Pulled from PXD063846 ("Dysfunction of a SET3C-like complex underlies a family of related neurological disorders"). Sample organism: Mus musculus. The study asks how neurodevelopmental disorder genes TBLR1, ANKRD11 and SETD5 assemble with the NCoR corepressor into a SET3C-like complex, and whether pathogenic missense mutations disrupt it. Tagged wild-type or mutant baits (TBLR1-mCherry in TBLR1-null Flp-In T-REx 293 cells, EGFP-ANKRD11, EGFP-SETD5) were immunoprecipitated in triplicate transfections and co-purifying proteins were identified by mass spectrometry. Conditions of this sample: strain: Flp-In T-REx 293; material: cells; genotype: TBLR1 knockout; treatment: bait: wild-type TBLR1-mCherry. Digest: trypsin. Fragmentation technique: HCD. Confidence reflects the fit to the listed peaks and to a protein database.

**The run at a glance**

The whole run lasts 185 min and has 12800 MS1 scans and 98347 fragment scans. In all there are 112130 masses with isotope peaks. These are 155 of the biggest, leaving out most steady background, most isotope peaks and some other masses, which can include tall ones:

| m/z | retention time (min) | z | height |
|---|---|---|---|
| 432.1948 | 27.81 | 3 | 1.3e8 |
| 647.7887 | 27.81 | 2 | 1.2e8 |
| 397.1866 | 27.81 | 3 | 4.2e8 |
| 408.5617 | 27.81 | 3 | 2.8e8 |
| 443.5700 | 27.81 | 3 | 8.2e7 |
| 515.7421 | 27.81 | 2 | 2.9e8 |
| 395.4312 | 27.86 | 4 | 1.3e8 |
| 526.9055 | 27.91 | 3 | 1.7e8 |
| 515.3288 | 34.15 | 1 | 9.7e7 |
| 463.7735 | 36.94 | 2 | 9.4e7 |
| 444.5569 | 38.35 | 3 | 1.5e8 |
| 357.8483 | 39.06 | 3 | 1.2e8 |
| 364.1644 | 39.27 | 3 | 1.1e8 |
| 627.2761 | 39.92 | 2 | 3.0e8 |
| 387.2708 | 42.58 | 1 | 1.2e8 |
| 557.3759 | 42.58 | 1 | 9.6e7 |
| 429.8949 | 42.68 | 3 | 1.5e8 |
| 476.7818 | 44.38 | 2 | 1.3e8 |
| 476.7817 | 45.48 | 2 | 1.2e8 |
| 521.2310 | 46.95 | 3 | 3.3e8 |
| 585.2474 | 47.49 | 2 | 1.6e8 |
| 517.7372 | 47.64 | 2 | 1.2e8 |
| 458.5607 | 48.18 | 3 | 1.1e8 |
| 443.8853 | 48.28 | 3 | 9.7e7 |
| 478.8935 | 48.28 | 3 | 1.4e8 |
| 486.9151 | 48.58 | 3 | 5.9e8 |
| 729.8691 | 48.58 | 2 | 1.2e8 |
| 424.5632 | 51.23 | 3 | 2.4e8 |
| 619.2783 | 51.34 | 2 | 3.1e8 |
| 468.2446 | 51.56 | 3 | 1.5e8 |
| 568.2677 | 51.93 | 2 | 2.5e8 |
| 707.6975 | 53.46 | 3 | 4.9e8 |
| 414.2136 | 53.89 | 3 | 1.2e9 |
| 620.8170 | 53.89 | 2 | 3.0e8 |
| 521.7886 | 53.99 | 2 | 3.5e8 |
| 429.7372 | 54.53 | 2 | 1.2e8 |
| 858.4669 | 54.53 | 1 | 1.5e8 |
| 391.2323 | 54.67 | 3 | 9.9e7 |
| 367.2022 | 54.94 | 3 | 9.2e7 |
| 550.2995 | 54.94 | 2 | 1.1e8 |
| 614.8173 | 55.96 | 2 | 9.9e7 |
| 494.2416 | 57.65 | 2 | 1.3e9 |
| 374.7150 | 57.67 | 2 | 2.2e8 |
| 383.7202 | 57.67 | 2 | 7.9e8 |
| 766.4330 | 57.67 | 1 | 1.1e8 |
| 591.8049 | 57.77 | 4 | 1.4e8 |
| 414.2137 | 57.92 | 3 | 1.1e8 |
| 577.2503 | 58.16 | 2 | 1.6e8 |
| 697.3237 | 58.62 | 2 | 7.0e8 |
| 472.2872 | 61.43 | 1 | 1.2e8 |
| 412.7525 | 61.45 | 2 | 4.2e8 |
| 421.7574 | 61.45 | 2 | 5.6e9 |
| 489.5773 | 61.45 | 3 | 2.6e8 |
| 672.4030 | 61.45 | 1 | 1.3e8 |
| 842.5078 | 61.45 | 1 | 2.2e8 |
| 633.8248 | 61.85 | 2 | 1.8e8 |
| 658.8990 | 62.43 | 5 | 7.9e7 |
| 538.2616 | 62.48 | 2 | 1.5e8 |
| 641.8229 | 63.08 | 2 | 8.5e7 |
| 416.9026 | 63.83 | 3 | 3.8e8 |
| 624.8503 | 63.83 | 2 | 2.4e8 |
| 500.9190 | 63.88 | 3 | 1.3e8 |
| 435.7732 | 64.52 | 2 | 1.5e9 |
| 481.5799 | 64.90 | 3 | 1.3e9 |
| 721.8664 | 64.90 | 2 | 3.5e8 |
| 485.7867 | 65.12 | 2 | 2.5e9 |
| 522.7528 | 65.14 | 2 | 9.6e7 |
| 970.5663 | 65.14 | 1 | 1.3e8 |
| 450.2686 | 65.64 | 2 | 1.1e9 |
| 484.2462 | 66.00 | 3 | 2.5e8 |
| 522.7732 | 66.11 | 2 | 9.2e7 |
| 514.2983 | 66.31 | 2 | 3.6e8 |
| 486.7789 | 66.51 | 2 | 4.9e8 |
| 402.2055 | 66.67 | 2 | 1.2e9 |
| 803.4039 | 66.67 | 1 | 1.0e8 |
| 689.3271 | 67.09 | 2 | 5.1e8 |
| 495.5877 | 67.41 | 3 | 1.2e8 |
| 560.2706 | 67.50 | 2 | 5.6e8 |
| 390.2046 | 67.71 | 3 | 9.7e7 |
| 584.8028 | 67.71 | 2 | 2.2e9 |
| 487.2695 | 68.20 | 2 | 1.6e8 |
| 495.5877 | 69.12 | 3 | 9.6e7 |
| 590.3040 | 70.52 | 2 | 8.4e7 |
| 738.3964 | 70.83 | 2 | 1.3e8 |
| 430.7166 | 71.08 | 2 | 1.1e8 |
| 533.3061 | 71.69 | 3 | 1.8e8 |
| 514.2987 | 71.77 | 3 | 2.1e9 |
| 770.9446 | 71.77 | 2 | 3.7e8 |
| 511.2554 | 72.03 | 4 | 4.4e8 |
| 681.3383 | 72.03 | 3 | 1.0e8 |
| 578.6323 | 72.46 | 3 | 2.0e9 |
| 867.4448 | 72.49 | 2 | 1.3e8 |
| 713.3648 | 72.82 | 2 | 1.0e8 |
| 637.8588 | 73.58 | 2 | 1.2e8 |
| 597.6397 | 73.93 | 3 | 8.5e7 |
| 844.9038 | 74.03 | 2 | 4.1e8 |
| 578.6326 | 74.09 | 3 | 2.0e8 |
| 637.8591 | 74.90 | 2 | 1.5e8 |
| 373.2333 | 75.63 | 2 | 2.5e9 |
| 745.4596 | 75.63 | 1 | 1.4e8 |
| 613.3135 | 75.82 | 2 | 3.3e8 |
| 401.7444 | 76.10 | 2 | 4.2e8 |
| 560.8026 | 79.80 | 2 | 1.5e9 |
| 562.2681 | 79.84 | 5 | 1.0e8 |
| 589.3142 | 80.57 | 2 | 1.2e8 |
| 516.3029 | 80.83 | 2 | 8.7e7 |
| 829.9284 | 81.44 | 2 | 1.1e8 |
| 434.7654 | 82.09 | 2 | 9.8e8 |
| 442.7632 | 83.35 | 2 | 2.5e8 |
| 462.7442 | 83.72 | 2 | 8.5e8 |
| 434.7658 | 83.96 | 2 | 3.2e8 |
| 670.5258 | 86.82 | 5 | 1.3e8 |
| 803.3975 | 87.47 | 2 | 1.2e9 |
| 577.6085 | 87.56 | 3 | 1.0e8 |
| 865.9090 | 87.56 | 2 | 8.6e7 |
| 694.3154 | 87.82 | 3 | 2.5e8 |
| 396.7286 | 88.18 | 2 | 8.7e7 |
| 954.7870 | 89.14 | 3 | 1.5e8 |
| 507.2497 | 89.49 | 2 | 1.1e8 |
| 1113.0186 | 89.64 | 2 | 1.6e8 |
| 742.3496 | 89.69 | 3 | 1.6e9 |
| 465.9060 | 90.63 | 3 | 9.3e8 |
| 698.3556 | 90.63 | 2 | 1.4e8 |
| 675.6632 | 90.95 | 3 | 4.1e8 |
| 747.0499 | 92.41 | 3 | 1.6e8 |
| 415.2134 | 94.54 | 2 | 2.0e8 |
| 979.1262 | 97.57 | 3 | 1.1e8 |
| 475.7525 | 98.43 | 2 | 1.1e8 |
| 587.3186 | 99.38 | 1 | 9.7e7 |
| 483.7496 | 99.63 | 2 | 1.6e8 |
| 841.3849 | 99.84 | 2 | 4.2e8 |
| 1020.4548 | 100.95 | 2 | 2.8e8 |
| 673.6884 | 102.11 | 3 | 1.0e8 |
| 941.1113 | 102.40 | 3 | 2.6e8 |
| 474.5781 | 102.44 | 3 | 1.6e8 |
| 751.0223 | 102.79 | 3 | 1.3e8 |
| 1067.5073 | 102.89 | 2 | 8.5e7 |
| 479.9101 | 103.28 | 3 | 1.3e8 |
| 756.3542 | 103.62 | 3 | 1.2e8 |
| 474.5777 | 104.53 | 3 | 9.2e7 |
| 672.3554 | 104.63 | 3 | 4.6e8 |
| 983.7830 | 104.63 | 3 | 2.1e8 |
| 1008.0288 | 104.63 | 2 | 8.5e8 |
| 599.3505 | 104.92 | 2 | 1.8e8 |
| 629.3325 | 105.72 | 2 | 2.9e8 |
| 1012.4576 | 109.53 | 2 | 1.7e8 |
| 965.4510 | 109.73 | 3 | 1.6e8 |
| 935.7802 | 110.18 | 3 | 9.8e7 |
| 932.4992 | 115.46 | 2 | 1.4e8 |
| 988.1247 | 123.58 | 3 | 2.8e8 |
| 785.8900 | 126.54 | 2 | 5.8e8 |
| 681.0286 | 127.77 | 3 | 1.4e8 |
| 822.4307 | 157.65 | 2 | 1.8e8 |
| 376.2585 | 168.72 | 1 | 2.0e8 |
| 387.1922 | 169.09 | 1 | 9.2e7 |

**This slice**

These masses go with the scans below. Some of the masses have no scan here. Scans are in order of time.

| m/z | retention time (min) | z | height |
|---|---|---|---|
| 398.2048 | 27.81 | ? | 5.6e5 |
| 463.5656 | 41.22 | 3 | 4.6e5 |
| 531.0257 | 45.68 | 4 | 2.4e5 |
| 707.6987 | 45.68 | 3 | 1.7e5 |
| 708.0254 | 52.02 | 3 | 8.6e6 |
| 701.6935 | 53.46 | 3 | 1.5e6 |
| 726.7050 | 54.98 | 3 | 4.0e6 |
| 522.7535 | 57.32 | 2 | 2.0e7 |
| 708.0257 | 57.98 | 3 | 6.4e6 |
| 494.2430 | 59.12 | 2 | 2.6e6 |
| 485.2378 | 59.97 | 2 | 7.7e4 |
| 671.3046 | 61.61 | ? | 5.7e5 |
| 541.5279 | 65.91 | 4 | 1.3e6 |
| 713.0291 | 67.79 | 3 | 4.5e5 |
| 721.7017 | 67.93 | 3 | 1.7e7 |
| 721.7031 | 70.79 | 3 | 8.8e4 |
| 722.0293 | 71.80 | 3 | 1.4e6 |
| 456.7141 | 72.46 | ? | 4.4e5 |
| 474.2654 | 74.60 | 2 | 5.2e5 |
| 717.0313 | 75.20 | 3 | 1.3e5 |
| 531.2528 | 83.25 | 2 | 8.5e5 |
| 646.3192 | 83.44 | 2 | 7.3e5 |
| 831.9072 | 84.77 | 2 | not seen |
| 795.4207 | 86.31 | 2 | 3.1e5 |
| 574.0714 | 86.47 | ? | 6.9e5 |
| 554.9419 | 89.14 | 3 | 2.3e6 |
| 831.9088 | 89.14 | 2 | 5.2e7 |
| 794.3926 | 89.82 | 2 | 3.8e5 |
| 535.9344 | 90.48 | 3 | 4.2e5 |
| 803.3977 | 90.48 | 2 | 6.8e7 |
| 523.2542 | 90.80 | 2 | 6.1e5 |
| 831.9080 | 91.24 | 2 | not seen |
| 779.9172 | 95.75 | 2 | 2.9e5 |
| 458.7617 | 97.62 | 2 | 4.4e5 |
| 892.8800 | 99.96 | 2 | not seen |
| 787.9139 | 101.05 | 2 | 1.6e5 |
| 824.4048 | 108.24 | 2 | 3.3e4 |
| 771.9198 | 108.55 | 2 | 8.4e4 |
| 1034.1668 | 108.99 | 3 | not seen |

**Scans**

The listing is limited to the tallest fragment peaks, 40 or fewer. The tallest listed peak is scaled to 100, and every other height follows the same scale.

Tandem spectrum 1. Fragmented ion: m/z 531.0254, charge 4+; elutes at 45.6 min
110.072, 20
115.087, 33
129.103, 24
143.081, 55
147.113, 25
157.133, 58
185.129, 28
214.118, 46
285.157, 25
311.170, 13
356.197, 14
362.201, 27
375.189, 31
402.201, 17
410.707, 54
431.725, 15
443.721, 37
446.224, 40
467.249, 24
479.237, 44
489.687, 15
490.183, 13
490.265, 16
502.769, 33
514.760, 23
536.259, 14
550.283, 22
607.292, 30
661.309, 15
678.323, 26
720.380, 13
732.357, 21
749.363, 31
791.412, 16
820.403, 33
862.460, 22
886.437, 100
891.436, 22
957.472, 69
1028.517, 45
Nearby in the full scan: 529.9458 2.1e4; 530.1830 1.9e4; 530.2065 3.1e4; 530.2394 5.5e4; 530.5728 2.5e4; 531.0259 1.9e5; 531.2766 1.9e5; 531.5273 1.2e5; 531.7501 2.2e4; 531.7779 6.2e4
Leading candidate: LAQQHAAAAAAAAAATNQQGSAK, probability 0.90
Identified fragments: 147.11 is y_1, 362.20 is y_4, 490.27 is y_5, 732.36 is y_7, 185.13 is b_2, 720.38 is b_7, 791.41 is b_8, 862.46 is b_9, 431.73 is b_9 2+, 467.25 is b_10 2+, 502.77 is b_11 2+, 129.10 is y_1-H2O, 886.44 is y_9-H2O, 443.72 is y_9-H2O 2+, 957.47 is y_10-H2O, 479.24 is y_10-H2O 2+, 1028.52 is y_11-H2O, 514.76 is y_11-H2O 2+, 550.28 is y_12-H2O 2+, 157.13 is a_2, 115.09 is internal AA-CO, 143.08 is internal AA, 214.12 is internal AAA, 285.16 is internal AAAA, 110.07 is imm H

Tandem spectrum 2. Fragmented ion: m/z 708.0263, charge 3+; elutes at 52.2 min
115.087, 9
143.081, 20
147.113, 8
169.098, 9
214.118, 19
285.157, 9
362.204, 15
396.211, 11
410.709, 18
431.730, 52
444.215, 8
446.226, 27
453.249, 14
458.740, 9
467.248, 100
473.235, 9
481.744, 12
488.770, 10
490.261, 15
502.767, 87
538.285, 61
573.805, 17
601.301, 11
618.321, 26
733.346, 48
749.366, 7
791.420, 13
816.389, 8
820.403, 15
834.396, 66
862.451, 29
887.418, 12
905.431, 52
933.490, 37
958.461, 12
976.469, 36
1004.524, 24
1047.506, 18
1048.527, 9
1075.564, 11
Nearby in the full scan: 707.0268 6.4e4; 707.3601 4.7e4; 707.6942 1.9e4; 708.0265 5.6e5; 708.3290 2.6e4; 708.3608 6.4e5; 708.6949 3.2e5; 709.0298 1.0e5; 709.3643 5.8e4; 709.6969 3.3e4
Against scan 1, the neutral mass is about 0.98 Da heavier. Shared peaks include that scan's b_8, b_9, b_9 2+, b_10 2+, b_11 2+, y_1, y_4 and y_5. Moved by the same mass: that scan's y_7 to 733.35.
Leading candidate: LAQQHAAAAAAAAAATN[Deamidated]QQGSAK, probability 0.95
Identified fragments: 147.11 is y_1, 362.20 is y_4, 490.26 is y_5, 618.32 is y_6, 733.35 is y_7, 834.40 is y_8, 905.43 is y_9, 976.47 is y_10, 1047.51 is y_11, 791.42 is b_8, 396.21 is b_8 2+, 862.45 is b_9, 431.73 is b_9 2+, 933.49 is b_10, 467.25 is b_10 2+, 1004.52 is b_11, 502.77 is b_11 2+, 1075.56 is b_12, 538.29 is b_12 2+, 573.81 is b_13 2+, 473.24 is y_5-NH3, 816.39 is y_8-H2O, 887.42 is y_9-H2O, 444.22 is y_9-H2O 2+, 958.46 is y_10-H2O, 458.74 is b_10-NH3 2+, 115.09 is internal AA-CO, 143.08 is internal AA, 214.12 is internal AAA, 285.16 is internal AAAA

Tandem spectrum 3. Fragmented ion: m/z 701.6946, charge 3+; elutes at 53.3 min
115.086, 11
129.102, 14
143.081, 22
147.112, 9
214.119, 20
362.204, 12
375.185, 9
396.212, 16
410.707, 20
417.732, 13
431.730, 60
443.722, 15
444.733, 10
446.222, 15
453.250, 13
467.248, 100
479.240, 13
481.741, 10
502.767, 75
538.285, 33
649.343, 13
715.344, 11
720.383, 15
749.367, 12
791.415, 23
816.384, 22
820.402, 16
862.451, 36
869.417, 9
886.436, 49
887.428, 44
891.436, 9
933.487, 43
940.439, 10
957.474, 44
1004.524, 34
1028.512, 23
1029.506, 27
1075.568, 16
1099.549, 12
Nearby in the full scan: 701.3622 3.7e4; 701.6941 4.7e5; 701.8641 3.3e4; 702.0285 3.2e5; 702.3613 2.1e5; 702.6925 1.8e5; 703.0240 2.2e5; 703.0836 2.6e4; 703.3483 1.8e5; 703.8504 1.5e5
Compared with scan 1, the neutral mass is about 18.01 Da lighter. Shared peaks include that scan's b_7, b_8, b_9, b_9 2+, b_10 2+, b_11 2+, y_1 and y_4.
Leading candidate: LAQQHAAAAAAAAAAT[Dehydrated]NQQGSAK, probability 0.80 or none of these, probability 0.20
Identified fragments: 147.11 is y_1, 362.20 is y_4, 886.44 is y_9, 443.72 is y_9 2+, 957.47 is y_10, 479.24 is y_10 2+, 1028.51 is y_11, 1099.55 is y_12, 649.34 is b_6, 720.38 is b_7, 791.42 is b_8, 396.21 is b_8 2+, 862.45 is b_9, 431.73 is b_9 2+, 933.49 is b_10, 467.25 is b_10 2+, 1004.52 is b_11, 502.77 is b_11 2+, 1075.57 is b_12, 538.29 is b_12 2+, 129.10 is y_1-H2O, 869.42 is y_9-NH3, 940.44 is y_10-NH3, 887.43 is y_20-NH3 2+, 891.44 is b_20-NH3 2+, 115.09 is internal AA-CO, 143.08 is internal AA, 214.12 is internal AAA

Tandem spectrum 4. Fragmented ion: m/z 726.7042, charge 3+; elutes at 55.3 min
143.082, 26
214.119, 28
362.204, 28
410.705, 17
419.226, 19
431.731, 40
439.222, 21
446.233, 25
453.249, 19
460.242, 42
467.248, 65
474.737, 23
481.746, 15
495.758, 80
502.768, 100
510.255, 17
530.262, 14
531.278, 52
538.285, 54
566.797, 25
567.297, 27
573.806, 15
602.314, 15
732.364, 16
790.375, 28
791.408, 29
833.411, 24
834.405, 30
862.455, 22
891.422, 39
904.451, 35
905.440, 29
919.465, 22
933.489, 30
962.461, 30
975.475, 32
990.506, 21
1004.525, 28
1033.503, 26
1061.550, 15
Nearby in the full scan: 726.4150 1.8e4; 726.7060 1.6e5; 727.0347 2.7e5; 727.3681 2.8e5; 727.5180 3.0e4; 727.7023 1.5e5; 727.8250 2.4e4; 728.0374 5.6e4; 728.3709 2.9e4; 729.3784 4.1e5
Leading candidate: unidentified

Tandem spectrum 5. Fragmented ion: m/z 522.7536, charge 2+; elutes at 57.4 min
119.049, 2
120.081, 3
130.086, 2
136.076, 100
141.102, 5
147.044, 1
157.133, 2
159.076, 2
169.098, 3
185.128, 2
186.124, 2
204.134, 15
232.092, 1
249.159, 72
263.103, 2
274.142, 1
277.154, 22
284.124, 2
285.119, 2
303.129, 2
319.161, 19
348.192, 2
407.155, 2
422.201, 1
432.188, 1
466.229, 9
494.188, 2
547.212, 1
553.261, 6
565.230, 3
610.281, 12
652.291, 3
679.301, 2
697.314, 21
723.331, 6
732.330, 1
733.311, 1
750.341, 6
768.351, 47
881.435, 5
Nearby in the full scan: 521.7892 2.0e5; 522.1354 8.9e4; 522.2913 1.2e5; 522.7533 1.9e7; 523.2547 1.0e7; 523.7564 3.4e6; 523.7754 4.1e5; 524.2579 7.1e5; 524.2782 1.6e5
Leading candidate: YLASGSFDK[Carbamidomethyl], probability 0.70 or none of these, probability 0.30
Identified fragments: 204.13 is y_1, 319.16 is y_2, 466.23 is y_3, 553.26 is y_4, 610.28 is y_5, 697.31 is y_6, 768.35 is y_7, 881.44 is y_8, 277.15 is b_2, 348.19 is b_3, 186.12 is y_1-H2O, 679.30 is y_6-H2O, 750.34 is y_7-H2O, 249.16 is a_2, 157.13 is internal LA-CO, 159.08 is internal AS, 185.13 is internal LA, 232.09 is internal SGS, 263.10 is internal FD, 303.13 is internal ASGS, 407.16 is internal GSFD, 120.08 is imm F, 136.08 is imm Y

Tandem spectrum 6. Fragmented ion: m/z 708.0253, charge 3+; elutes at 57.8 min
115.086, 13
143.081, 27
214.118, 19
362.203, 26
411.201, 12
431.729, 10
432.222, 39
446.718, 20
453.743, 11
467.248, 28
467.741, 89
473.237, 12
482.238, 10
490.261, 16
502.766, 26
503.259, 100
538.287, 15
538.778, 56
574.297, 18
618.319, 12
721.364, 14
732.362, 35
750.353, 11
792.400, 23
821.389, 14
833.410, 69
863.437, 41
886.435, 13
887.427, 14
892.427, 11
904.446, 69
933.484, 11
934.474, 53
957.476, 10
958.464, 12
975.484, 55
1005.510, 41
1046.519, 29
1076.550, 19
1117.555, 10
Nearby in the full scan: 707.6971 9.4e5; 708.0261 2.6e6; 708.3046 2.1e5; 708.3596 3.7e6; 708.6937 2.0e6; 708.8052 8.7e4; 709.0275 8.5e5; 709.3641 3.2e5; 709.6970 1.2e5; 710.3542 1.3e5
The same precursor as scan 2, but 6 min later. A modification may sit on another residue here, which would move the fragments between the two sites. Recurring here: scan 2's y_4, y_5 and y_6.
Leading candidate: LAQQ[Deamidated]HAAAAAAAAAATNQQGSAK, probability 0.60 or LAQ[Deamidated]QHAAAAAAAAAATNQQGSAK, probability 0.35
Identified fragments for the first candidate: 362.20 is y_4, 490.26 is y_5, 618.32 is y_6, 732.36 is y_7, 833.41 is y_8, 904.45 is y_9, 975.48 is y_10, 1046.52 is y_11, 1117.56 is y_12, 721.36 is b_7, 792.40 is b_8, 863.44 is b_9, 432.22 is b_9 2+, 934.47 is b_10, 467.74 is b_10 2+, 1005.51 is b_11, 503.26 is b_11 2+, 1076.55 is b_12, 538.78 is b_12 2+, 574.30 is b_13 2+, 473.24 is y_5-NH3, 886.44 is y_9-H2O, 887.43 is y_9-NH3, 957.48 is y_10-H2O, 958.46 is y_10-NH3, 115.09 is internal AA-CO, 143.08 is internal AA, 214.12 is internal AAA

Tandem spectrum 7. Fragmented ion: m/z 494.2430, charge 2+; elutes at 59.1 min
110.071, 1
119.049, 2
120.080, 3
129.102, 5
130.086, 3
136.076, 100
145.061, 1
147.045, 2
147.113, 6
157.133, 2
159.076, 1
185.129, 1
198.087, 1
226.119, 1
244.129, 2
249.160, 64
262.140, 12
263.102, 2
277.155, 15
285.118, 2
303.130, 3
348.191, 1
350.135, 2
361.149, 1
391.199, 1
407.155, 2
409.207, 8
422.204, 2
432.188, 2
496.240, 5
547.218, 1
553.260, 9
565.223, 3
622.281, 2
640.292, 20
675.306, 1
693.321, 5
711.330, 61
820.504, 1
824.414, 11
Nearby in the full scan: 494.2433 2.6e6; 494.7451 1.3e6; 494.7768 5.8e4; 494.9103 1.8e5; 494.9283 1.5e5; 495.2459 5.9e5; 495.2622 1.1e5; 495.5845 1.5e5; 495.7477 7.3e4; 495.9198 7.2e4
Leading candidate: YLASGSFDK, probability 0.99
Identified fragments: 147.11 is y_1, 262.14 is y_2, 409.21 is y_3, 496.24 is y_4, 553.26 is y_5, 640.29 is y_6, 711.33 is y_7, 824.41 is y_8, 277.16 is b_2, 348.19 is b_3, 129.10 is y_1-H2O, 130.09 is y_1-NH3, 244.13 is y_2-H2O, 391.20 is y_3-H2O, 622.28 is y_6-H2O, 693.32 is y_7-H2O, 249.16 is a_2, 145.06 is internal SG, 157.13 is internal LA-CO, 159.08 is internal AS, 185.13 is internal LA, 263.10 is internal FD, 303.13 is internal ASGS, 350.14 is internal SFD, 407.16 is internal GSFD, 120.08 is imm F, 136.08 is imm Y

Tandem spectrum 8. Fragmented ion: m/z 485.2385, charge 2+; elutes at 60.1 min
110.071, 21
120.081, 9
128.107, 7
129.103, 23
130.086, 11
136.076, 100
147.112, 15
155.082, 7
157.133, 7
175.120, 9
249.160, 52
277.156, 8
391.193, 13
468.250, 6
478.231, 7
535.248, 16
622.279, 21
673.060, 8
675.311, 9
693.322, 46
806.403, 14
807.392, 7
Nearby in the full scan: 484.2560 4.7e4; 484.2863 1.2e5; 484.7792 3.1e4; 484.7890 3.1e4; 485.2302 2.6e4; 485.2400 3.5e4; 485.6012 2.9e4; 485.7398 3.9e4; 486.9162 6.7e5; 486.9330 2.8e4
Against scan 7, the neutral mass is about 18.01 Da lighter. The peaks in common include that scan's b_2 and y_1. Moved by the same mass: that scan's y_3 to 391.19, y_4 to 478.23, y_5 to 535.25, y_6 to 622.28, y_7 to 693.32.
Leading candidate: YLASGSFD[Dehydrated]K, probability 0.70 or YLASGS[Dehydrated]FDK, probability 0.15
Identified fragments for the first candidate: 147.11 is y_1, 391.19 is y_3, 478.23 is y_4, 535.25 is y_5, 622.28 is y_6, 693.32 is y_7, 806.40 is y_8, 277.16 is b_2, 129.10 is y_1-H2O, 130.09 is y_1-NH3, 675.31 is y_7-H2O, 249.16 is a_2, 120.08 is imm F, 136.08 is imm Y

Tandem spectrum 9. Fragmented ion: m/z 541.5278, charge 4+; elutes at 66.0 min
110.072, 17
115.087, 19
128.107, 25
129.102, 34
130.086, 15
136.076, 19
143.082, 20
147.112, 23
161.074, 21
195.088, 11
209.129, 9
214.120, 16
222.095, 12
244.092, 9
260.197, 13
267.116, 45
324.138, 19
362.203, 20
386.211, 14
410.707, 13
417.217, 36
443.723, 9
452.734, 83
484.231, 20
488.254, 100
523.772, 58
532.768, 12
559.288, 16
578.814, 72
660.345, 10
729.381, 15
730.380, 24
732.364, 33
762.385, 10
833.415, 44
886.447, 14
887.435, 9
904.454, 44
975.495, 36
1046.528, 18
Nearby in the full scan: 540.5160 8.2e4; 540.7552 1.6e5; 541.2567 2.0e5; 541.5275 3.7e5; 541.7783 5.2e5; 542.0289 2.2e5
Leading candidate: [Acetyl]-LAQQHAAAAAAAAAATNQQGSAK, probability 0.25 or none of these, probability 0.75
Identified fragments: 147.11 is y_1, 362.20 is y_4, 732.36 is y_7, 762.39 is b_7, 833.42 is b_8, 417.22 is b_8 2+, 904.45 is b_9, 452.73 is b_9 2+, 975.50 is b_10, 488.25 is b_10 2+, 1046.53 is b_11, 523.77 is b_11 2+, 559.29 is b_12 2+, 129.10 is y_1-H2O, 130.09 is y_1-NH3, 209.13 is b_2-H2O, 886.45 is b_9-H2O, 887.44 is b_9-NH3, 443.72 is b_9-H2O 2+, 128.11 is a_1, 115.09 is internal AA-CO, 143.08 is internal AA, 214.12 is internal AAA, 110.07 is imm H

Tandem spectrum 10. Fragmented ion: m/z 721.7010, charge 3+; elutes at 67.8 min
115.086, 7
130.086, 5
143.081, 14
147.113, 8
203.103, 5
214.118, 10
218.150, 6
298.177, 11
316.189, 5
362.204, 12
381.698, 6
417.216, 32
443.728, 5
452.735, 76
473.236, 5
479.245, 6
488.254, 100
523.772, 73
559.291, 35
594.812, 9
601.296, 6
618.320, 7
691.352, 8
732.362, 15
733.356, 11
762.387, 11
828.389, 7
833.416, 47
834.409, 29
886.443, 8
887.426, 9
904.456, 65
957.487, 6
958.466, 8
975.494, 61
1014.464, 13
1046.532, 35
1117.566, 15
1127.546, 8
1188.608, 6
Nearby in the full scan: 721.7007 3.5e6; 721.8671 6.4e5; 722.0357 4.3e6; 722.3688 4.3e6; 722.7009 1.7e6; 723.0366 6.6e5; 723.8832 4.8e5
Compared with scan 1, the neutral mass is about 42.01 Da heavier. The peaks in common include that scan's y_1, y_4 and y_7. Shifted by that mass, divided by the ion's charge: scan 1's b_7 to 762.39, b_9 to 904.46, b_9 2+ to 452.74, b_10 2+ to 488.25, b_11 2+ to 523.77.
Leading candidate: [Acetyl]-LAQQHAAAAAAAAAATNQQGSAK, probability 0.75 or none of these, probability 0.25
Identified fragments: 147.11 is y_1, 218.15 is y_2, 362.20 is y_4, 618.32 is y_6, 732.36 is y_7, 691.35 is b_6, 762.39 is b_7, 381.70 is b_7 2+, 417.22 is b_8 2+, 904.46 is b_9, 452.74 is b_9 2+, 975.49 is b_10, 488.25 is b_10 2+, 1046.53 is b_11, 523.77 is b_11 2+, 1117.57 is b_12, 559.29 is b_12 2+, 1188.61 is b_13, 594.81 is b_13 2+, 130.09 is y_1-NH3, 473.24 is y_5-NH3, 601.30 is y_6-NH3, 443.73 is b_9-H2O 2+, 957.49 is b_10-H2O, 958.47 is b_10-NH3, 479.25 is b_10-H2O 2+, 115.09 is internal AA-CO, 143.08 is internal AA, 214.12 is internal AAA

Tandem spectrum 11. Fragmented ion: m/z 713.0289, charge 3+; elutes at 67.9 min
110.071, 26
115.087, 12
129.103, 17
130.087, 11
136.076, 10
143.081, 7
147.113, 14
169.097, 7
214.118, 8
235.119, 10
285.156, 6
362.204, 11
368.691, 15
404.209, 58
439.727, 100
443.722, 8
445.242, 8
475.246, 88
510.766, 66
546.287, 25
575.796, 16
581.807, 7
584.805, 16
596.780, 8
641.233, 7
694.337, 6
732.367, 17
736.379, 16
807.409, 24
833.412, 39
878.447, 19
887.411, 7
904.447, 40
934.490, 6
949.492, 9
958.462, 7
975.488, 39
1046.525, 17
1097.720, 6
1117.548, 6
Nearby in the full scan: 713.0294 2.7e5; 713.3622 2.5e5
Relative to scan 1, this peptide measures about 15.99 Da heavier. Recurring here: that scan's y_1, y_4 and y_7. Shifted by that mass, divided by the ion's charge: that scan's b_7 to 736.38, b_8 to 807.41, b_9 to 878.45, b_9 2+ to 439.73, b_10 2+ to 475.25.
Leading candidate: LAQQH[Oxidation]AAAAAAAAAATNQQGSAK, probability 0.65 or none of these, probability 0.35
Identified fragments: 147.11 is y_1, 362.20 is y_4, 732.37 is y_7, 833.41 is y_8, 904.45 is y_9, 975.49 is y_10, 1046.53 is y_11, 1117.55 is y_12, 736.38 is b_7, 368.69 is b_7 2+, 807.41 is b_8, 404.21 is b_8 2+, 878.45 is b_9, 439.73 is b_9 2+, 949.49 is b_10, 475.25 is b_10 2+, 510.77 is b_11 2+, 546.29 is b_12 2+, 581.81 is b_13 2+, 129.10 is y_1-H2O, 130.09 is y_1-NH3, 887.41 is y_9-NH3, 443.72 is y_9-H2O 2+, 958.46 is y_10-NH3, 115.09 is internal AA-CO, 143.08 is internal AA, 214.12 is internal AAA, 285.16 is internal AAAA, 110.07 is imm H

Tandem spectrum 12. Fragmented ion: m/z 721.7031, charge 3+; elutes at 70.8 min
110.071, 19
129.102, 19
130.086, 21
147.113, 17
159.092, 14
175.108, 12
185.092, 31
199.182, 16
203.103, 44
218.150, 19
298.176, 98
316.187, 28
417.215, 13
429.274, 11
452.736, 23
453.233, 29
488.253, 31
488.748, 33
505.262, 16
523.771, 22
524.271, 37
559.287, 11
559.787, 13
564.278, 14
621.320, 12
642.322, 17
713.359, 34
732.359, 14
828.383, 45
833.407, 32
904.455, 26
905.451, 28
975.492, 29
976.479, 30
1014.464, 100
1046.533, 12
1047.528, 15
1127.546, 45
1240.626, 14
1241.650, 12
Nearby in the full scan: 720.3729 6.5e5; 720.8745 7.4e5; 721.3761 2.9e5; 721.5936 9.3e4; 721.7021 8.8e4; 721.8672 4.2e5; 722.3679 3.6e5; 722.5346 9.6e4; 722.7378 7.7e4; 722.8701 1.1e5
Leading candidate: [Acetyl]-LAQQHAAAAAAAAAATNQQGSAK, probability 0.30 or none of these, probability 0.70
Identified fragments: 147.11 is y_1, 218.15 is y_2, 732.36 is y_7, 833.41 is y_8, 417.22 is b_8 2+, 904.46 is b_9, 452.74 is b_9 2+, 975.49 is b_10, 488.25 is b_10 2+, 1046.53 is b_11, 523.77 is b_11 2+, 559.29 is b_12 2+, 129.10 is y_1-H2O, 130.09 is y_1-NH3, 1241.65 is b_14-H2O, 621.32 is b_14-H2O 2+, 110.07 is imm H, 559.79 is b_12 2+ 13C, 905.45 is b_9 13C, 1047.53 is b_11 13C

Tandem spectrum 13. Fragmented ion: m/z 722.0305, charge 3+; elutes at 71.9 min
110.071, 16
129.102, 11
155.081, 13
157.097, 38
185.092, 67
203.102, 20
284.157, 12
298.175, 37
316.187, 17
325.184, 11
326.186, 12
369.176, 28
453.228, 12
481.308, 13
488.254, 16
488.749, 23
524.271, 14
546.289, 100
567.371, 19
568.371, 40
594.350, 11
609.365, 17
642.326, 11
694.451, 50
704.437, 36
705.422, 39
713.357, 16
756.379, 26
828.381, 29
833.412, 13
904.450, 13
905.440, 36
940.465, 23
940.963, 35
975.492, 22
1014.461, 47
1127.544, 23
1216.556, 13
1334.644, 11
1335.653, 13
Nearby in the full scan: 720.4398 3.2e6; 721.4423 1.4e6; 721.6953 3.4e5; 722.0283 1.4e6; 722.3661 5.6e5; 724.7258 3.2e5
Leading candidate: SPVPGVDPVVSHSPFDPHHR with an M+1 precursor, probability 0.90
Identified fragments: 546.29 is y_4, 905.44 is y_7, 453.23 is y_7 2+, 1216.56 is y_10, 756.38 is y_13 2+, 940.47 is y_17 2+, 185.09 is b_2, 284.16 is b_3, 157.10 is a_2, 369.18 is internal PGVD, 110.07 is imm H, 940.96 is y_17 2+ 13C

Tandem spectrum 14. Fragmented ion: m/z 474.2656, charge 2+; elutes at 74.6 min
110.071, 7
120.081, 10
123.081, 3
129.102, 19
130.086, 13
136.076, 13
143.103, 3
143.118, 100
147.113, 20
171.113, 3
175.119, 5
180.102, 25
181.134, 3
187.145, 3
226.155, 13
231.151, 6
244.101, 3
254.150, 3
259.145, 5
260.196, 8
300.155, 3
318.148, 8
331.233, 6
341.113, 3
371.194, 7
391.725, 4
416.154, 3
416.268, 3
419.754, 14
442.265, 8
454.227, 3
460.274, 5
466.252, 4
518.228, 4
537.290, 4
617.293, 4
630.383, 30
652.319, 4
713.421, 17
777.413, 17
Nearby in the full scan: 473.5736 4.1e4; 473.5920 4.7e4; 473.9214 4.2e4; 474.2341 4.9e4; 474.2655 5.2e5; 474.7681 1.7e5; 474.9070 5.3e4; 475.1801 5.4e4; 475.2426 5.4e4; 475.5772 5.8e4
Leading candidate: [Carbamidomethyl]-LM[Oxidation]GLEALK, probability 0.90
Identified fragments: 147.11 is y_1, 260.20 is y_2, 331.23 is y_3, 460.27 is y_4, 630.38 is y_6, 777.41 is y_7, 171.11 is b_1, 318.15 is b_2, 617.29 is b_5, 129.10 is y_1-H2O, 130.09 is y_1-NH3, 442.27 is y_4-H2O, 713.42 is y_7-CH4SO, 254.15 is b_2-CH4SO, 143.12 is a_1, 300.16 is internal GLE, 371.19 is internal GLEA

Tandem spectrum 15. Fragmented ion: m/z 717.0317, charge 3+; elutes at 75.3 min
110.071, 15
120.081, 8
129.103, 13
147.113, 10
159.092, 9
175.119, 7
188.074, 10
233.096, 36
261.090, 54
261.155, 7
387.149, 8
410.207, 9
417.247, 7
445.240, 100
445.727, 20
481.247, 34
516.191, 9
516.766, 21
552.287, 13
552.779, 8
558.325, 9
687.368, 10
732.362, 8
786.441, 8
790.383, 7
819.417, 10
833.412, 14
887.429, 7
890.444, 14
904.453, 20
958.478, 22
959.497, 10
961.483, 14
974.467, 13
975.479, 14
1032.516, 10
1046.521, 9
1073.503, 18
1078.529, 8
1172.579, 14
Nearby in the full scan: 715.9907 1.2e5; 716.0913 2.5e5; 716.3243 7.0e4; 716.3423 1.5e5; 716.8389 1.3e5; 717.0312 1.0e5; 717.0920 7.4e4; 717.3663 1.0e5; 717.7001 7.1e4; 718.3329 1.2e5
Leading candidate: [Formyl]-LAQQHAAAAAAAAAATNQQGSAK, probability 0.25 or none of these, probability 0.75
Identified fragments: 147.11 is y_1, 732.36 is y_7, 833.41 is y_8, 904.45 is y_9, 975.48 is y_10, 1046.52 is y_11, 819.42 is b_8, 410.21 is b_8 2+, 890.44 is b_9, 445.73 is b_9 2+, 961.48 is b_10, 481.25 is b_10 2+, 1032.52 is b_11, 516.77 is b_11 2+, 552.29 is b_12 2+, 129.10 is y_1-H2O, 887.43 is y_9-NH3, 110.07 is imm H

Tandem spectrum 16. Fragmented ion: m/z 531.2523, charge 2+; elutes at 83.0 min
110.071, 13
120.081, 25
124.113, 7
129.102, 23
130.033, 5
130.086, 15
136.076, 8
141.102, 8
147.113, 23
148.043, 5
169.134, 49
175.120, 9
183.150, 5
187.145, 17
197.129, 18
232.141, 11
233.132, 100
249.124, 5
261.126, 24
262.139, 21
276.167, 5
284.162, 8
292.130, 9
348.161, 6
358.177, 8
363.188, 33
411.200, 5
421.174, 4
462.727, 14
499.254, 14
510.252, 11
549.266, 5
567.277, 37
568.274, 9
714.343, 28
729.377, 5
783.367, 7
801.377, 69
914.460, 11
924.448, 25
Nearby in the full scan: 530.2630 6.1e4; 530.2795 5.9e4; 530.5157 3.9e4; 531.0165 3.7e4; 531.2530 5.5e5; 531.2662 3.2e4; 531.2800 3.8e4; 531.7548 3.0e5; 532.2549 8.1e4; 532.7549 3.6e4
Leading candidate: M[Oxidation]LSFGFTDK, probability 0.99
Identified fragments: 147.11 is y_1, 262.14 is y_2, 363.19 is y_3, 510.25 is y_4, 567.28 is y_5, 714.34 is y_6, 801.38 is y_7, 914.46 is y_8, 261.13 is b_2, 348.16 is b_3, 129.10 is y_1-H2O, 130.09 is y_1-NH3, 549.27 is y_5-H2O, 783.37 is y_7-H2O, 197.13 is b_2-CH4SO, 284.16 is b_3-CH4SO, 233.13 is a_2, 499.25 is precursor-CH4SO 2+, 249.12 is internal FT, 292.13 is internal SFG, 421.17 is internal GFTD, 120.08 is imm F

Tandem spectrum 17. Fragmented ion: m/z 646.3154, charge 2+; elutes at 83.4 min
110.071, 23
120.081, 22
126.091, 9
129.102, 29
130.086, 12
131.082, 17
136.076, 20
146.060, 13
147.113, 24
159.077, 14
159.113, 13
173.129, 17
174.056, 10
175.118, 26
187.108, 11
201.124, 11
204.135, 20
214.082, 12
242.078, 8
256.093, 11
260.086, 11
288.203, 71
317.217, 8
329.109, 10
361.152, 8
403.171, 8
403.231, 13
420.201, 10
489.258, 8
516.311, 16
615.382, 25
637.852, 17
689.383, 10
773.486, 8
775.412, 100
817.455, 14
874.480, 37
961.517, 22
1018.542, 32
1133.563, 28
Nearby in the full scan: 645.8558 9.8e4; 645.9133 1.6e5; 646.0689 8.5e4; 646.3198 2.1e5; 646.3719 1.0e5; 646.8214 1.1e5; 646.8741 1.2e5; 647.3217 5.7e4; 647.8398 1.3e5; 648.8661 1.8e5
Leading candidate: ASDGSVC[Carbamidomethyl]VLDLR, probability 0.90
Identified fragments: 175.12 is y_1, 288.20 is y_2, 403.23 is y_3, 516.31 is y_4, 615.38 is y_5, 775.41 is y_6, 874.48 is y_7, 961.52 is y_8, 1018.54 is y_9, 1133.56 is y_10, 159.08 is b_2, 256.09 is b_3-H2O, 131.08 is a_2, 159.11 is internal SV-CO, 187.11 is internal SV, 242.08 is internal SDG-H2O, 260.09 is internal SDG

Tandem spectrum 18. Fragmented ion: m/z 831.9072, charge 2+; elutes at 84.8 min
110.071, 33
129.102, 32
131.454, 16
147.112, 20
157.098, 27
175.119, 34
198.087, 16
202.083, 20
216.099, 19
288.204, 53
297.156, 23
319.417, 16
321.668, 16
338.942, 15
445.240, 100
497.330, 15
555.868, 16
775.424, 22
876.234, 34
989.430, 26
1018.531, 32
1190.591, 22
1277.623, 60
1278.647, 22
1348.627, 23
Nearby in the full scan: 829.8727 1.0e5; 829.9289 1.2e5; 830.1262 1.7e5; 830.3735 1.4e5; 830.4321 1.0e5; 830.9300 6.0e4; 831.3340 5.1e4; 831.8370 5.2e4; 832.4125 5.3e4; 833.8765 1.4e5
Compared with scan 17, this peptide measures about 371.18 Da heavier. Shared peaks include that scan's y_1, y_2, y_6 and y_9.
Leading candidate: VGASASD[Carbamidomethyl]GSVC[Carbamidomethyl]VLDLR, probability 0.75 or none of these, probability 0.25
Identified fragments: 175.12 is y_1, 288.20 is y_2, 775.42 is y_6, 1018.53 is y_9, 1190.59 is y_10, 1277.62 is y_11, 157.10 is b_2, 297.16 is b_4-H2O, 129.10 is a_2, 198.09 is internal GAS-H2O, 216.10 is internal GAS

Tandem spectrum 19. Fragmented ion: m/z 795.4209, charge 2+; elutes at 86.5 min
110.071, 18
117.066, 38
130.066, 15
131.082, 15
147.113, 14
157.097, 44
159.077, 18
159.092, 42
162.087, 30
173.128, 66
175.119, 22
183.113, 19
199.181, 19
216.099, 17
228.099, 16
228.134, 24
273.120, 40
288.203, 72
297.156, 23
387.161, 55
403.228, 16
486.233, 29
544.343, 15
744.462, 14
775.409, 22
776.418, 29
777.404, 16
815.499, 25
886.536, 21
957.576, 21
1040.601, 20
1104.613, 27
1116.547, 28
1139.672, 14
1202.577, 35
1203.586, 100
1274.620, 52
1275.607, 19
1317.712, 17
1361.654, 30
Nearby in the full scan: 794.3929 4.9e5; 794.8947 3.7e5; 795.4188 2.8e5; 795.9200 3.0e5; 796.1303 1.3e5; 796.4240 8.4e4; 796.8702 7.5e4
Leading candidate: [Carbamidomethyl]-SQNVM[Oxidation]AAASIANIVK, probability 0.70 or none of these, probability 0.30
Identified fragments: 147.11 is y_1, 544.34 is y_5, 744.46 is y_7, 815.50 is y_8, 886.54 is y_9, 957.58 is y_10, 1104.61 is y_11, 1317.71 is y_13, 273.12 is b_2, 387.16 is b_3, 486.23 is b_4, 117.07 is a_1

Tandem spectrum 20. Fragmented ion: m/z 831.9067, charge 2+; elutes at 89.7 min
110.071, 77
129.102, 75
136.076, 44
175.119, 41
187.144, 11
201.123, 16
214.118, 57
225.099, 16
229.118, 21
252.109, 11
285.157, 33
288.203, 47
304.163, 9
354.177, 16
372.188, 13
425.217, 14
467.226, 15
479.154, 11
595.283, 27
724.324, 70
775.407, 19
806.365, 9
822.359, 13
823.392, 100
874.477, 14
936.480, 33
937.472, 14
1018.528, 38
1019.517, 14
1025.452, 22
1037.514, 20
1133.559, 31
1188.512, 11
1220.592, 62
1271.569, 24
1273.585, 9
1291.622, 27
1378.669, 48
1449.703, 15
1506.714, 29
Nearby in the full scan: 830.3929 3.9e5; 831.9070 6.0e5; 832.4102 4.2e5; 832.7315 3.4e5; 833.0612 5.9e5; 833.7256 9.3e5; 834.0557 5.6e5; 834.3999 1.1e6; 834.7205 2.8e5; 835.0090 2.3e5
Compared with scan 17, the neutral mass is about 371.18 Da heavier. Shared peaks include that scan's y_1, y_2, y_6, y_7, y_9 and y_10.
Leading candidate: [Carbamidomethyl]-VGASASDGSVC[Carbamidomethyl]VLDLR, probability 0.85 or none of these, probability 0.15
Identified fragments: 175.12 is y_1, 288.20 is y_2, 775.41 is y_6, 874.48 is y_7, 1018.53 is y_9, 1133.56 is y_10, 1220.59 is y_11, 1291.62 is y_12, 1378.67 is y_13, 1449.70 is y_14, 1506.71 is y_15, 214.12 is b_2, 285.16 is b_3, 372.19 is b_4, 354.18 is b_4-H2O, 425.22 is b_5-H2O, 129.10 is a_1, 823.39 is precursor-NH3 2+, 201.12 is internal LD-CO, 229.12 is internal LD

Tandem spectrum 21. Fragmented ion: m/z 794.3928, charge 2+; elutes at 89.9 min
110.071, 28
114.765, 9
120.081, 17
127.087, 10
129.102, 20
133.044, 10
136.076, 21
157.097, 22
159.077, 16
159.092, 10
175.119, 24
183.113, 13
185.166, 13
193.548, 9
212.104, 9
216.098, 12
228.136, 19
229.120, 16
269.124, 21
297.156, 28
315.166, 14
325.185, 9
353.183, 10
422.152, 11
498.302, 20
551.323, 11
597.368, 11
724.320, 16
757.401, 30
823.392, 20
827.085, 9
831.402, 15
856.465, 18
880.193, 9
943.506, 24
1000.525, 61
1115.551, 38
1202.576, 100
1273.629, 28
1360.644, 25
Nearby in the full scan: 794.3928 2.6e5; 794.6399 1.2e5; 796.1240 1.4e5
Leading candidate: VGASASDGSVC[Carbamidomethyl]VLD[Dehydrated]LR, probability 0.85 or none of these, probability 0.15
Identified fragments: 175.12 is y_1, 498.30 is y_4, 597.37 is y_5, 757.40 is y_6, 856.47 is y_7, 943.51 is y_8, 1000.53 is y_9, 1115.55 is y_10, 1202.58 is y_11, 1273.63 is y_12, 1360.64 is y_13, 157.10 is b_2, 228.14 is b_3, 315.17 is b_4, 297.16 is b_4-H2O, 129.10 is a_2, 159.08 is internal AS, 216.10 is internal GAS, 133.04 is imm C(cam)

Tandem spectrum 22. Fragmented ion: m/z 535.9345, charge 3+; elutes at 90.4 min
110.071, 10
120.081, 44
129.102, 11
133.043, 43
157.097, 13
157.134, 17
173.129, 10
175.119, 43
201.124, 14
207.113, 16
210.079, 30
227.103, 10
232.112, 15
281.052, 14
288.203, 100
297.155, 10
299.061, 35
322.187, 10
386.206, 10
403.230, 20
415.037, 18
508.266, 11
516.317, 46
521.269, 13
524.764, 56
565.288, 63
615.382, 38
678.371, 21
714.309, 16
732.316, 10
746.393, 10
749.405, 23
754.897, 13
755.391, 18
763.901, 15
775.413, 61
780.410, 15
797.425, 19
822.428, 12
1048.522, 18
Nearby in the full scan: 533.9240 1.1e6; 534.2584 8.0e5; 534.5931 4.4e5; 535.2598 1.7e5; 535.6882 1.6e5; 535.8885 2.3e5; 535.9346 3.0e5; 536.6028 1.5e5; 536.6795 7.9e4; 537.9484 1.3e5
Against scan 20, this peptide measures about 57.02 Da lighter. The peaks in common include scan 20's y_1, y_2 and y_6. Moved by the same mass: scan 20's b_2 to 157.10.
Leading candidate: VGASASDGSVC[Carbamidomethyl]VLDLR, probability 0.99
Identified fragments: 175.12 is y_1, 288.20 is y_2, 403.23 is y_3, 516.32 is y_4, 615.38 is y_5, 775.41 is y_6, 157.10 is b_2, 386.21 is b_5, 732.32 is b_9, 297.16 is b_4-H2O, 714.31 is b_9-H2O, 129.10 is a_2, 133.04 is imm C(cam)

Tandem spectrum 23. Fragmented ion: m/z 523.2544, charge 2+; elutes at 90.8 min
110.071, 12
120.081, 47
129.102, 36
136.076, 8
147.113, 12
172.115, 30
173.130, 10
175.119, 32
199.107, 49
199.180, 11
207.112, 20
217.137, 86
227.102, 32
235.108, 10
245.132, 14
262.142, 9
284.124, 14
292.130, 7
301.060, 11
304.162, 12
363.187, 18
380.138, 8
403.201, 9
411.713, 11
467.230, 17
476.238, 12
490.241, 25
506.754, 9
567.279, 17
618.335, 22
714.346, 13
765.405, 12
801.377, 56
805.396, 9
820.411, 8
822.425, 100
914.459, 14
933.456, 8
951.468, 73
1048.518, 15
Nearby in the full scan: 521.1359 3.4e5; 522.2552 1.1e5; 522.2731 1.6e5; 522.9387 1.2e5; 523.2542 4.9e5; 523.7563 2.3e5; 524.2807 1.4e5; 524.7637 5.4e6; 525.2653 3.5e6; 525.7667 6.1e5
Compared with scan 16, the neutral mass is about 16.00 Da lighter. Shared peaks include scan 16's y_1, y_2, y_3, y_5, y_6, y_7 and y_8. Moved by the same mass: scan 16's b_2 to 245.13.
Leading candidate: MLSFGFTDK, probability 0.99
Identified fragments: 147.11 is y_1, 262.14 is y_2, 363.19 is y_3, 567.28 is y_5, 714.35 is y_6, 801.38 is y_7, 914.46 is y_8, 245.13 is b_2, 129.10 is y_1-H2O, 217.14 is a_2, 292.13 is internal SFG, 120.08 is imm F

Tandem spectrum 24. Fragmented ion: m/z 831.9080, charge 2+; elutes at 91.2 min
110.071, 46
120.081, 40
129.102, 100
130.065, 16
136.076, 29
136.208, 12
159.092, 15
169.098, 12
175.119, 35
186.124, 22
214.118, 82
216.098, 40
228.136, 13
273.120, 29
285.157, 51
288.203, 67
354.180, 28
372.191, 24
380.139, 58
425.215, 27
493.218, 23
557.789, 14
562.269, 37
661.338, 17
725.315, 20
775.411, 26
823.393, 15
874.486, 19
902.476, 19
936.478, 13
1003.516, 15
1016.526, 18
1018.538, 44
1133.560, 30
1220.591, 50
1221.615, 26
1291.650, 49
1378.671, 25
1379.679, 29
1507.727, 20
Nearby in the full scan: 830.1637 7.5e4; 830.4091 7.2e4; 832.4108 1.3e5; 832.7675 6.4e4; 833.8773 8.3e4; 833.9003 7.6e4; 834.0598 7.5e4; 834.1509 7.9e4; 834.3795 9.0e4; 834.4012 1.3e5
The same precursor as scan 20, but 2 min later. Shared peaks include that scan's y_2, y_6, y_7, y_9, y_10, y_11, y_12 and y_13.
Leading candidate: [Carbamidomethyl]-VGASASDGSVC[Carbamidomethyl]VLDLR, probability 0.70 or none of these, probability 0.30
Identified fragments: 175.12 is y_1, 288.20 is y_2, 775.41 is y_6, 874.49 is y_7, 1018.54 is y_9, 1133.56 is y_10, 1220.59 is y_11, 1291.65 is y_12, 1378.67 is y_13, 214.12 is b_2, 285.16 is b_3, 372.19 is b_4, 354.18 is b_4-H2O, 425.22 is b_5-H2O, 129.10 is a_1, 186.12 is a_2, 823.39 is precursor-NH3 2+, 216.10 is internal GAS, 1379.68 is y_13 13C

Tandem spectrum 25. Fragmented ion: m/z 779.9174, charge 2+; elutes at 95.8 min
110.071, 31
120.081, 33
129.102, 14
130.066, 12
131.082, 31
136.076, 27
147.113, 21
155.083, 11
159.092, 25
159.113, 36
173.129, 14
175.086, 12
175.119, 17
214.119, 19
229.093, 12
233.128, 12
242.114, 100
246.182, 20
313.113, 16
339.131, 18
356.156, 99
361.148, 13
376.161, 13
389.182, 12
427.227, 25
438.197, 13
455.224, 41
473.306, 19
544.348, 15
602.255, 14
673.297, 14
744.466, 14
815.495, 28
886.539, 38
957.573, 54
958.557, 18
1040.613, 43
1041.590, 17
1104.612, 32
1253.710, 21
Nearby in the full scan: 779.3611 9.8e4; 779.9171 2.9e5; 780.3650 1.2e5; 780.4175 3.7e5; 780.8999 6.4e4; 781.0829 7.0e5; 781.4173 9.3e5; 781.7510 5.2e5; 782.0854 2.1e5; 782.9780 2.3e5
Leading candidate: [Delta:H(2)C(2)]-SQNVM[Oxidation]AAASIANIVK, probability 0.85 or none of these, probability 0.15
Identified fragments: 147.11 is y_1, 246.18 is y_2, 473.31 is y_4, 544.35 is y_5, 744.47 is y_7, 815.50 is y_8, 886.54 is y_9, 957.57 is y_10, 1104.61 is y_11, 242.11 is b_2, 356.16 is b_3, 455.22 is b_4, 602.26 is b_5, 673.30 is b_6, 129.10 is y_1-H2O, 1040.61 is y_11-CH4SO, 339.13 is b_3-NH3, 438.20 is b_4-NH3, 214.12 is a_2, 427.23 is a_4, 389.18 is internal VM[Oxidation]AA

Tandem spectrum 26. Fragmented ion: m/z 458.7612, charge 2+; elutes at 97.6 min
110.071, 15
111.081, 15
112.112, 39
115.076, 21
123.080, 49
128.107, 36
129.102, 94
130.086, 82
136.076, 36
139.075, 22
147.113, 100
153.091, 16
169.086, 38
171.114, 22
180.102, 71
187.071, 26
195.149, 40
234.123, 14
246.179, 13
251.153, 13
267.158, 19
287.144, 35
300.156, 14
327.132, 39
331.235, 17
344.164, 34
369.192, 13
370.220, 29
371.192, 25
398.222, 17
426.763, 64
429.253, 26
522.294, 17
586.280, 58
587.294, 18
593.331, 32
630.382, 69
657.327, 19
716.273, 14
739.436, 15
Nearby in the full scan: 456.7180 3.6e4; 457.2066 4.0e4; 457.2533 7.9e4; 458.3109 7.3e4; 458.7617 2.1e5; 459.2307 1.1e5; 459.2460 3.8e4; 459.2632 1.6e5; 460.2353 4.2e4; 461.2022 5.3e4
Against scan 14, this peptide measures about 31.01 Da lighter. Shared peaks include that scan's y_1, y_3 and y_6. Moved by the same mass: scan 14's b_2 to 287.14.
Leading candidate: [Delta:H(2)C(2)]-LM[Oxidation]GLEALK, probability 0.90
Identified fragments: 147.11 is y_1, 331.24 is y_3, 630.38 is y_6, 287.14 is b_2, 344.16 is b_3, 657.33 is b_6, 129.10 is y_1-H2O, 130.09 is y_1-NH3, 522.29 is b_5-CH4SO, 593.33 is b_6-CH4SO, 112.11 is a_1, 426.76 is precursor-CH4SO 2+, 300.16 is internal GLE, 371.19 is internal GLEA

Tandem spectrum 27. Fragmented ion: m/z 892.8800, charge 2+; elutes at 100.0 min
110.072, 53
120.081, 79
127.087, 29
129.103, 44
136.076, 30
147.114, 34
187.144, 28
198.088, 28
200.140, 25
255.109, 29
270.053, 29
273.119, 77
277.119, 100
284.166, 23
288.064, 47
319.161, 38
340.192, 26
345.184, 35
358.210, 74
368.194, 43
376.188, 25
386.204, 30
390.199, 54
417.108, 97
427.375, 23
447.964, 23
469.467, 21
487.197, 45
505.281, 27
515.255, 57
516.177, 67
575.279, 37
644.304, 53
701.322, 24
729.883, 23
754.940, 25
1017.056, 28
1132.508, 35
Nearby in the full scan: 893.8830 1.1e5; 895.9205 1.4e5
Leading candidate: no confident match

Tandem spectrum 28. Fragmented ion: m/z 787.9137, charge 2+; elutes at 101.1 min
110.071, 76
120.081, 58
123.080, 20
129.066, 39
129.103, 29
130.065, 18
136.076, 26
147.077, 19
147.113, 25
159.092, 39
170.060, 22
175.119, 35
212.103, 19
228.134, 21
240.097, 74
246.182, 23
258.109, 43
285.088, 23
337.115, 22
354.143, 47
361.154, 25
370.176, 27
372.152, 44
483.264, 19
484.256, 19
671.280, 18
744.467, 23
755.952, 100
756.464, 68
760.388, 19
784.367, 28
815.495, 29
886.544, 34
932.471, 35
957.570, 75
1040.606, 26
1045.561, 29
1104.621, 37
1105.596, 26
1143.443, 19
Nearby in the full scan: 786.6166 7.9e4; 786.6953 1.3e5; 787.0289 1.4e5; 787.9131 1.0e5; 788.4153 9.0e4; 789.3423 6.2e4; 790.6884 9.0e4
Against scan 25, the neutral mass is about 15.99 Da heavier. Recurring here: that scan's y_1, y_2, y_7, y_8, y_9, y_10 and y_11. Moved by the same mass: that scan's b_2 to 258.11, b_3 to 372.15.
Leading candidate: [Acetyl]-SQNVM[Oxidation]AAASIANIVK, probability 0.90
Identified fragments: 147.11 is y_1, 246.18 is y_2, 744.47 is y_7, 815.50 is y_8, 886.54 is y_9, 957.57 is y_10, 1104.62 is y_11, 258.11 is b_2, 372.15 is b_3, 129.10 is y_1-H2O, 1040.61 is y_11-CH4SO, 240.10 is b_2-H2O, 354.14 is b_3-H2O, 671.28 is b_6-H2O, 361.15 is internal NVM[Oxidation]

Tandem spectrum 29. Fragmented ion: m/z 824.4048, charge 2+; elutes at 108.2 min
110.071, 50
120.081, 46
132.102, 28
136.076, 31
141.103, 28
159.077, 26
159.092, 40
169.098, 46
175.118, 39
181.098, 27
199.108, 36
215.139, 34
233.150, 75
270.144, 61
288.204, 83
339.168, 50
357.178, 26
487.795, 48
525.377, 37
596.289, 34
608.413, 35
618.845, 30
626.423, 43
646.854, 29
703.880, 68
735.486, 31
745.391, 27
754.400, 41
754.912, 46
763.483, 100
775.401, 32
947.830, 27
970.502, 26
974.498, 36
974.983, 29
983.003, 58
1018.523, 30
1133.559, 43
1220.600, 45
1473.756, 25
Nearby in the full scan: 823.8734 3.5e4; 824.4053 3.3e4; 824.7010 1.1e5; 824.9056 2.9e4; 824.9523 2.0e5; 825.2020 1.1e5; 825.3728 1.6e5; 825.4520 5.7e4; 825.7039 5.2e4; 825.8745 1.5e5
Relative to scan 20, this peptide measures about 15.00 Da lighter. Recurring here: scan 20's y_1, y_2, y_6, y_9, y_10 and y_11. Moved by the same mass: scan 20's b_2 to 199.11, b_4 to 357.18.
Leading candidate: [Acetyl]-VGASASDGSVC[Carbamidomethyl]VLDLR, probability 0.90
Identified fragments: 175.12 is y_1, 288.20 is y_2, 775.40 is y_6, 1018.52 is y_9, 1133.56 is y_10, 1220.60 is y_11, 199.11 is b_2, 270.14 is b_3, 357.18 is b_4, 181.10 is b_2-H2O, 339.17 is b_4-H2O

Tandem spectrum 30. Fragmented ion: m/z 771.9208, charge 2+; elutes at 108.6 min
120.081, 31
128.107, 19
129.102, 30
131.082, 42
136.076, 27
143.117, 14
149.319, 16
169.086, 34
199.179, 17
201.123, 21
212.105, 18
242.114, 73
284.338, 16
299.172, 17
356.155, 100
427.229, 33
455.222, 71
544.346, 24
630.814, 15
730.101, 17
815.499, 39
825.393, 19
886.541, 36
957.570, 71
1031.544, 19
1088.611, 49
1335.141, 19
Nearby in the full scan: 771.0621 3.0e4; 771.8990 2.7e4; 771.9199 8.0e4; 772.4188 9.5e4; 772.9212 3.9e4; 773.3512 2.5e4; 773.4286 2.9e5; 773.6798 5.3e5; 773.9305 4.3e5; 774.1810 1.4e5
Relative to scan 25, this peptide measures about 15.99 Da lighter. Recurring here: that scan's b_2, b_3, b_4, y_5, y_8, y_9 and y_10. Shifted by that mass: that scan's y_11 to 1088.61.
Leading candidate: [Delta:H(2)C(2)]-SQNVMAAASIANIVK, probability 0.85 or none of these, probability 0.15
Identified fragments: 544.35 is y_5, 815.50 is y_8, 886.54 is y_9, 957.57 is y_10, 1088.61 is y_11, 242.11 is b_2, 356.16 is b_3, 455.22 is b_4, 129.10 is y_1-H2O, 427.23 is a_4, 201.12 is internal SI, 299.17 is internal IAN

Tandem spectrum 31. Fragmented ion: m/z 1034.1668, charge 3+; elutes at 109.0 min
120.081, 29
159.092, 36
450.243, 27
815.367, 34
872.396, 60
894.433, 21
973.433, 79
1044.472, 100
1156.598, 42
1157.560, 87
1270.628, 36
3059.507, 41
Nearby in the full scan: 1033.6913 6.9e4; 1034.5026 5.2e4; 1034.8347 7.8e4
Leading candidate: VPSNKDVTSLDWNSEGTLLATGSYDGFAR, probability 0.90
Identified fragments: 450.24 is y_4, 815.37 is y_7, 872.40 is y_8, 973.43 is y_9, 1044.47 is y_10, 1157.56 is y_11, 1270.63 is y_12, 1156.60 is b_11, 120.08 is imm F, 159.09 is imm W

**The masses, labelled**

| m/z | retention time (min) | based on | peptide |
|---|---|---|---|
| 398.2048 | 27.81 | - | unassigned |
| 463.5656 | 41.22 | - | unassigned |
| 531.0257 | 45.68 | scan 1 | LAQQHAAAAAAAAAATNQQGSAK |
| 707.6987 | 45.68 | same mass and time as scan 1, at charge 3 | LAQQHAAAAAAAAAATNQQGSAK |
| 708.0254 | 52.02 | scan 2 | LAQQHAAAAAAAAAATN[Deamidated]QQGSAK |
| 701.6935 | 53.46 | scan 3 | LAQQHAAAAAAAAAAT[Dehydrated]NQQGSAK (uncertain) |
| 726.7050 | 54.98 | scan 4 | unassigned |
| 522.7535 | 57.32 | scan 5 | YLASGSFDK[Carbamidomethyl] (uncertain) |
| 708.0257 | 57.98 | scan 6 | LAQQ[Deamidated]HAAAAAAAAAATNQQGSAK (site uncertain) |
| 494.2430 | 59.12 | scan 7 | YLASGSFDK |
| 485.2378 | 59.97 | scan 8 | YLASGSFD[Dehydrated]K (site uncertain) |
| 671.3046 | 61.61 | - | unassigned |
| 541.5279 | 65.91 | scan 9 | [Acetyl]-LAQQHAAAAAAAAAATNQQGSAK (only a guess) |
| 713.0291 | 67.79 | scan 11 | LAQQH[Oxidation]AAAAAAAAAATNQQGSAK (uncertain) |
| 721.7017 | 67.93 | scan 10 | [Acetyl]-LAQQHAAAAAAAAAATNQQGSAK (uncertain) |
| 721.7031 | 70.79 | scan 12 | [Acetyl]-LAQQHAAAAAAAAAATNQQGSAK (only a guess) |
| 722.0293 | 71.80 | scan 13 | SPVPGVDPVVSHSPFDPHHR with an M+1 precursor |
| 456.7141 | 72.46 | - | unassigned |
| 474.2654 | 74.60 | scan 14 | [Carbamidomethyl]-LM[Oxidation]GLEALK |
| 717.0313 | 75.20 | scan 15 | [Formyl]-LAQQHAAAAAAAAAATNQQGSAK (only a guess) |
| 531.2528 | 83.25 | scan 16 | M[Oxidation]LSFGFTDK |
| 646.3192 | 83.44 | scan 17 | ASDGSVC[Carbamidomethyl]VLDLR |
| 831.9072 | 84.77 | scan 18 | VGASASD[Carbamidomethyl]GSVC[Carbamidomethyl]VLDLR (uncertain) |
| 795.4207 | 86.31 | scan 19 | [Carbamidomethyl]-SQNVM[Oxidation]AAASIANIVK (uncertain) |
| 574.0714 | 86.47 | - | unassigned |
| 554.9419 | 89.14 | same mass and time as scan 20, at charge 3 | [Carbamidomethyl]-VGASASDGSVC[Carbamidomethyl]VLDLR |
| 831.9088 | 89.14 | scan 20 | [Carbamidomethyl]-VGASASDGSVC[Carbamidomethyl]VLDLR |
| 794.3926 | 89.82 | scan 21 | VGASASDGSVC[Carbamidomethyl]VLD[Dehydrated]LR |
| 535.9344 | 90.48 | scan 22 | VGASASDGSVC[Carbamidomethyl]VLDLR |
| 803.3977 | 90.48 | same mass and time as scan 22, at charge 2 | VGASASDGSVC[Carbamidomethyl]VLDLR |
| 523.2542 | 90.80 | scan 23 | MLSFGFTDK |
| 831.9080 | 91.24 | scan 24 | [Carbamidomethyl]-VGASASDGSVC[Carbamidomethyl]VLDLR (uncertain) |
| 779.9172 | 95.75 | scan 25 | [Delta:H(2)C(2)]-SQNVM[Oxidation]AAASIANIVK |
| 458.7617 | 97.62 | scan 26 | [Delta:H(2)C(2)]-LM[Oxidation]GLEALK |
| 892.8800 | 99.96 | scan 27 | unassigned |
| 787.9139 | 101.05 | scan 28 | [Acetyl]-SQNVM[Oxidation]AAASIANIVK |
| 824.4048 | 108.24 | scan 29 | [Acetyl]-VGASASDGSVC[Carbamidomethyl]VLDLR |
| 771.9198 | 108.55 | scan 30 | [Delta:H(2)C(2)]-SQNVMAAASIANIVK |
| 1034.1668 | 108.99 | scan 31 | VPSNKDVTSLDWNSEGTLLATGSYDGFAR |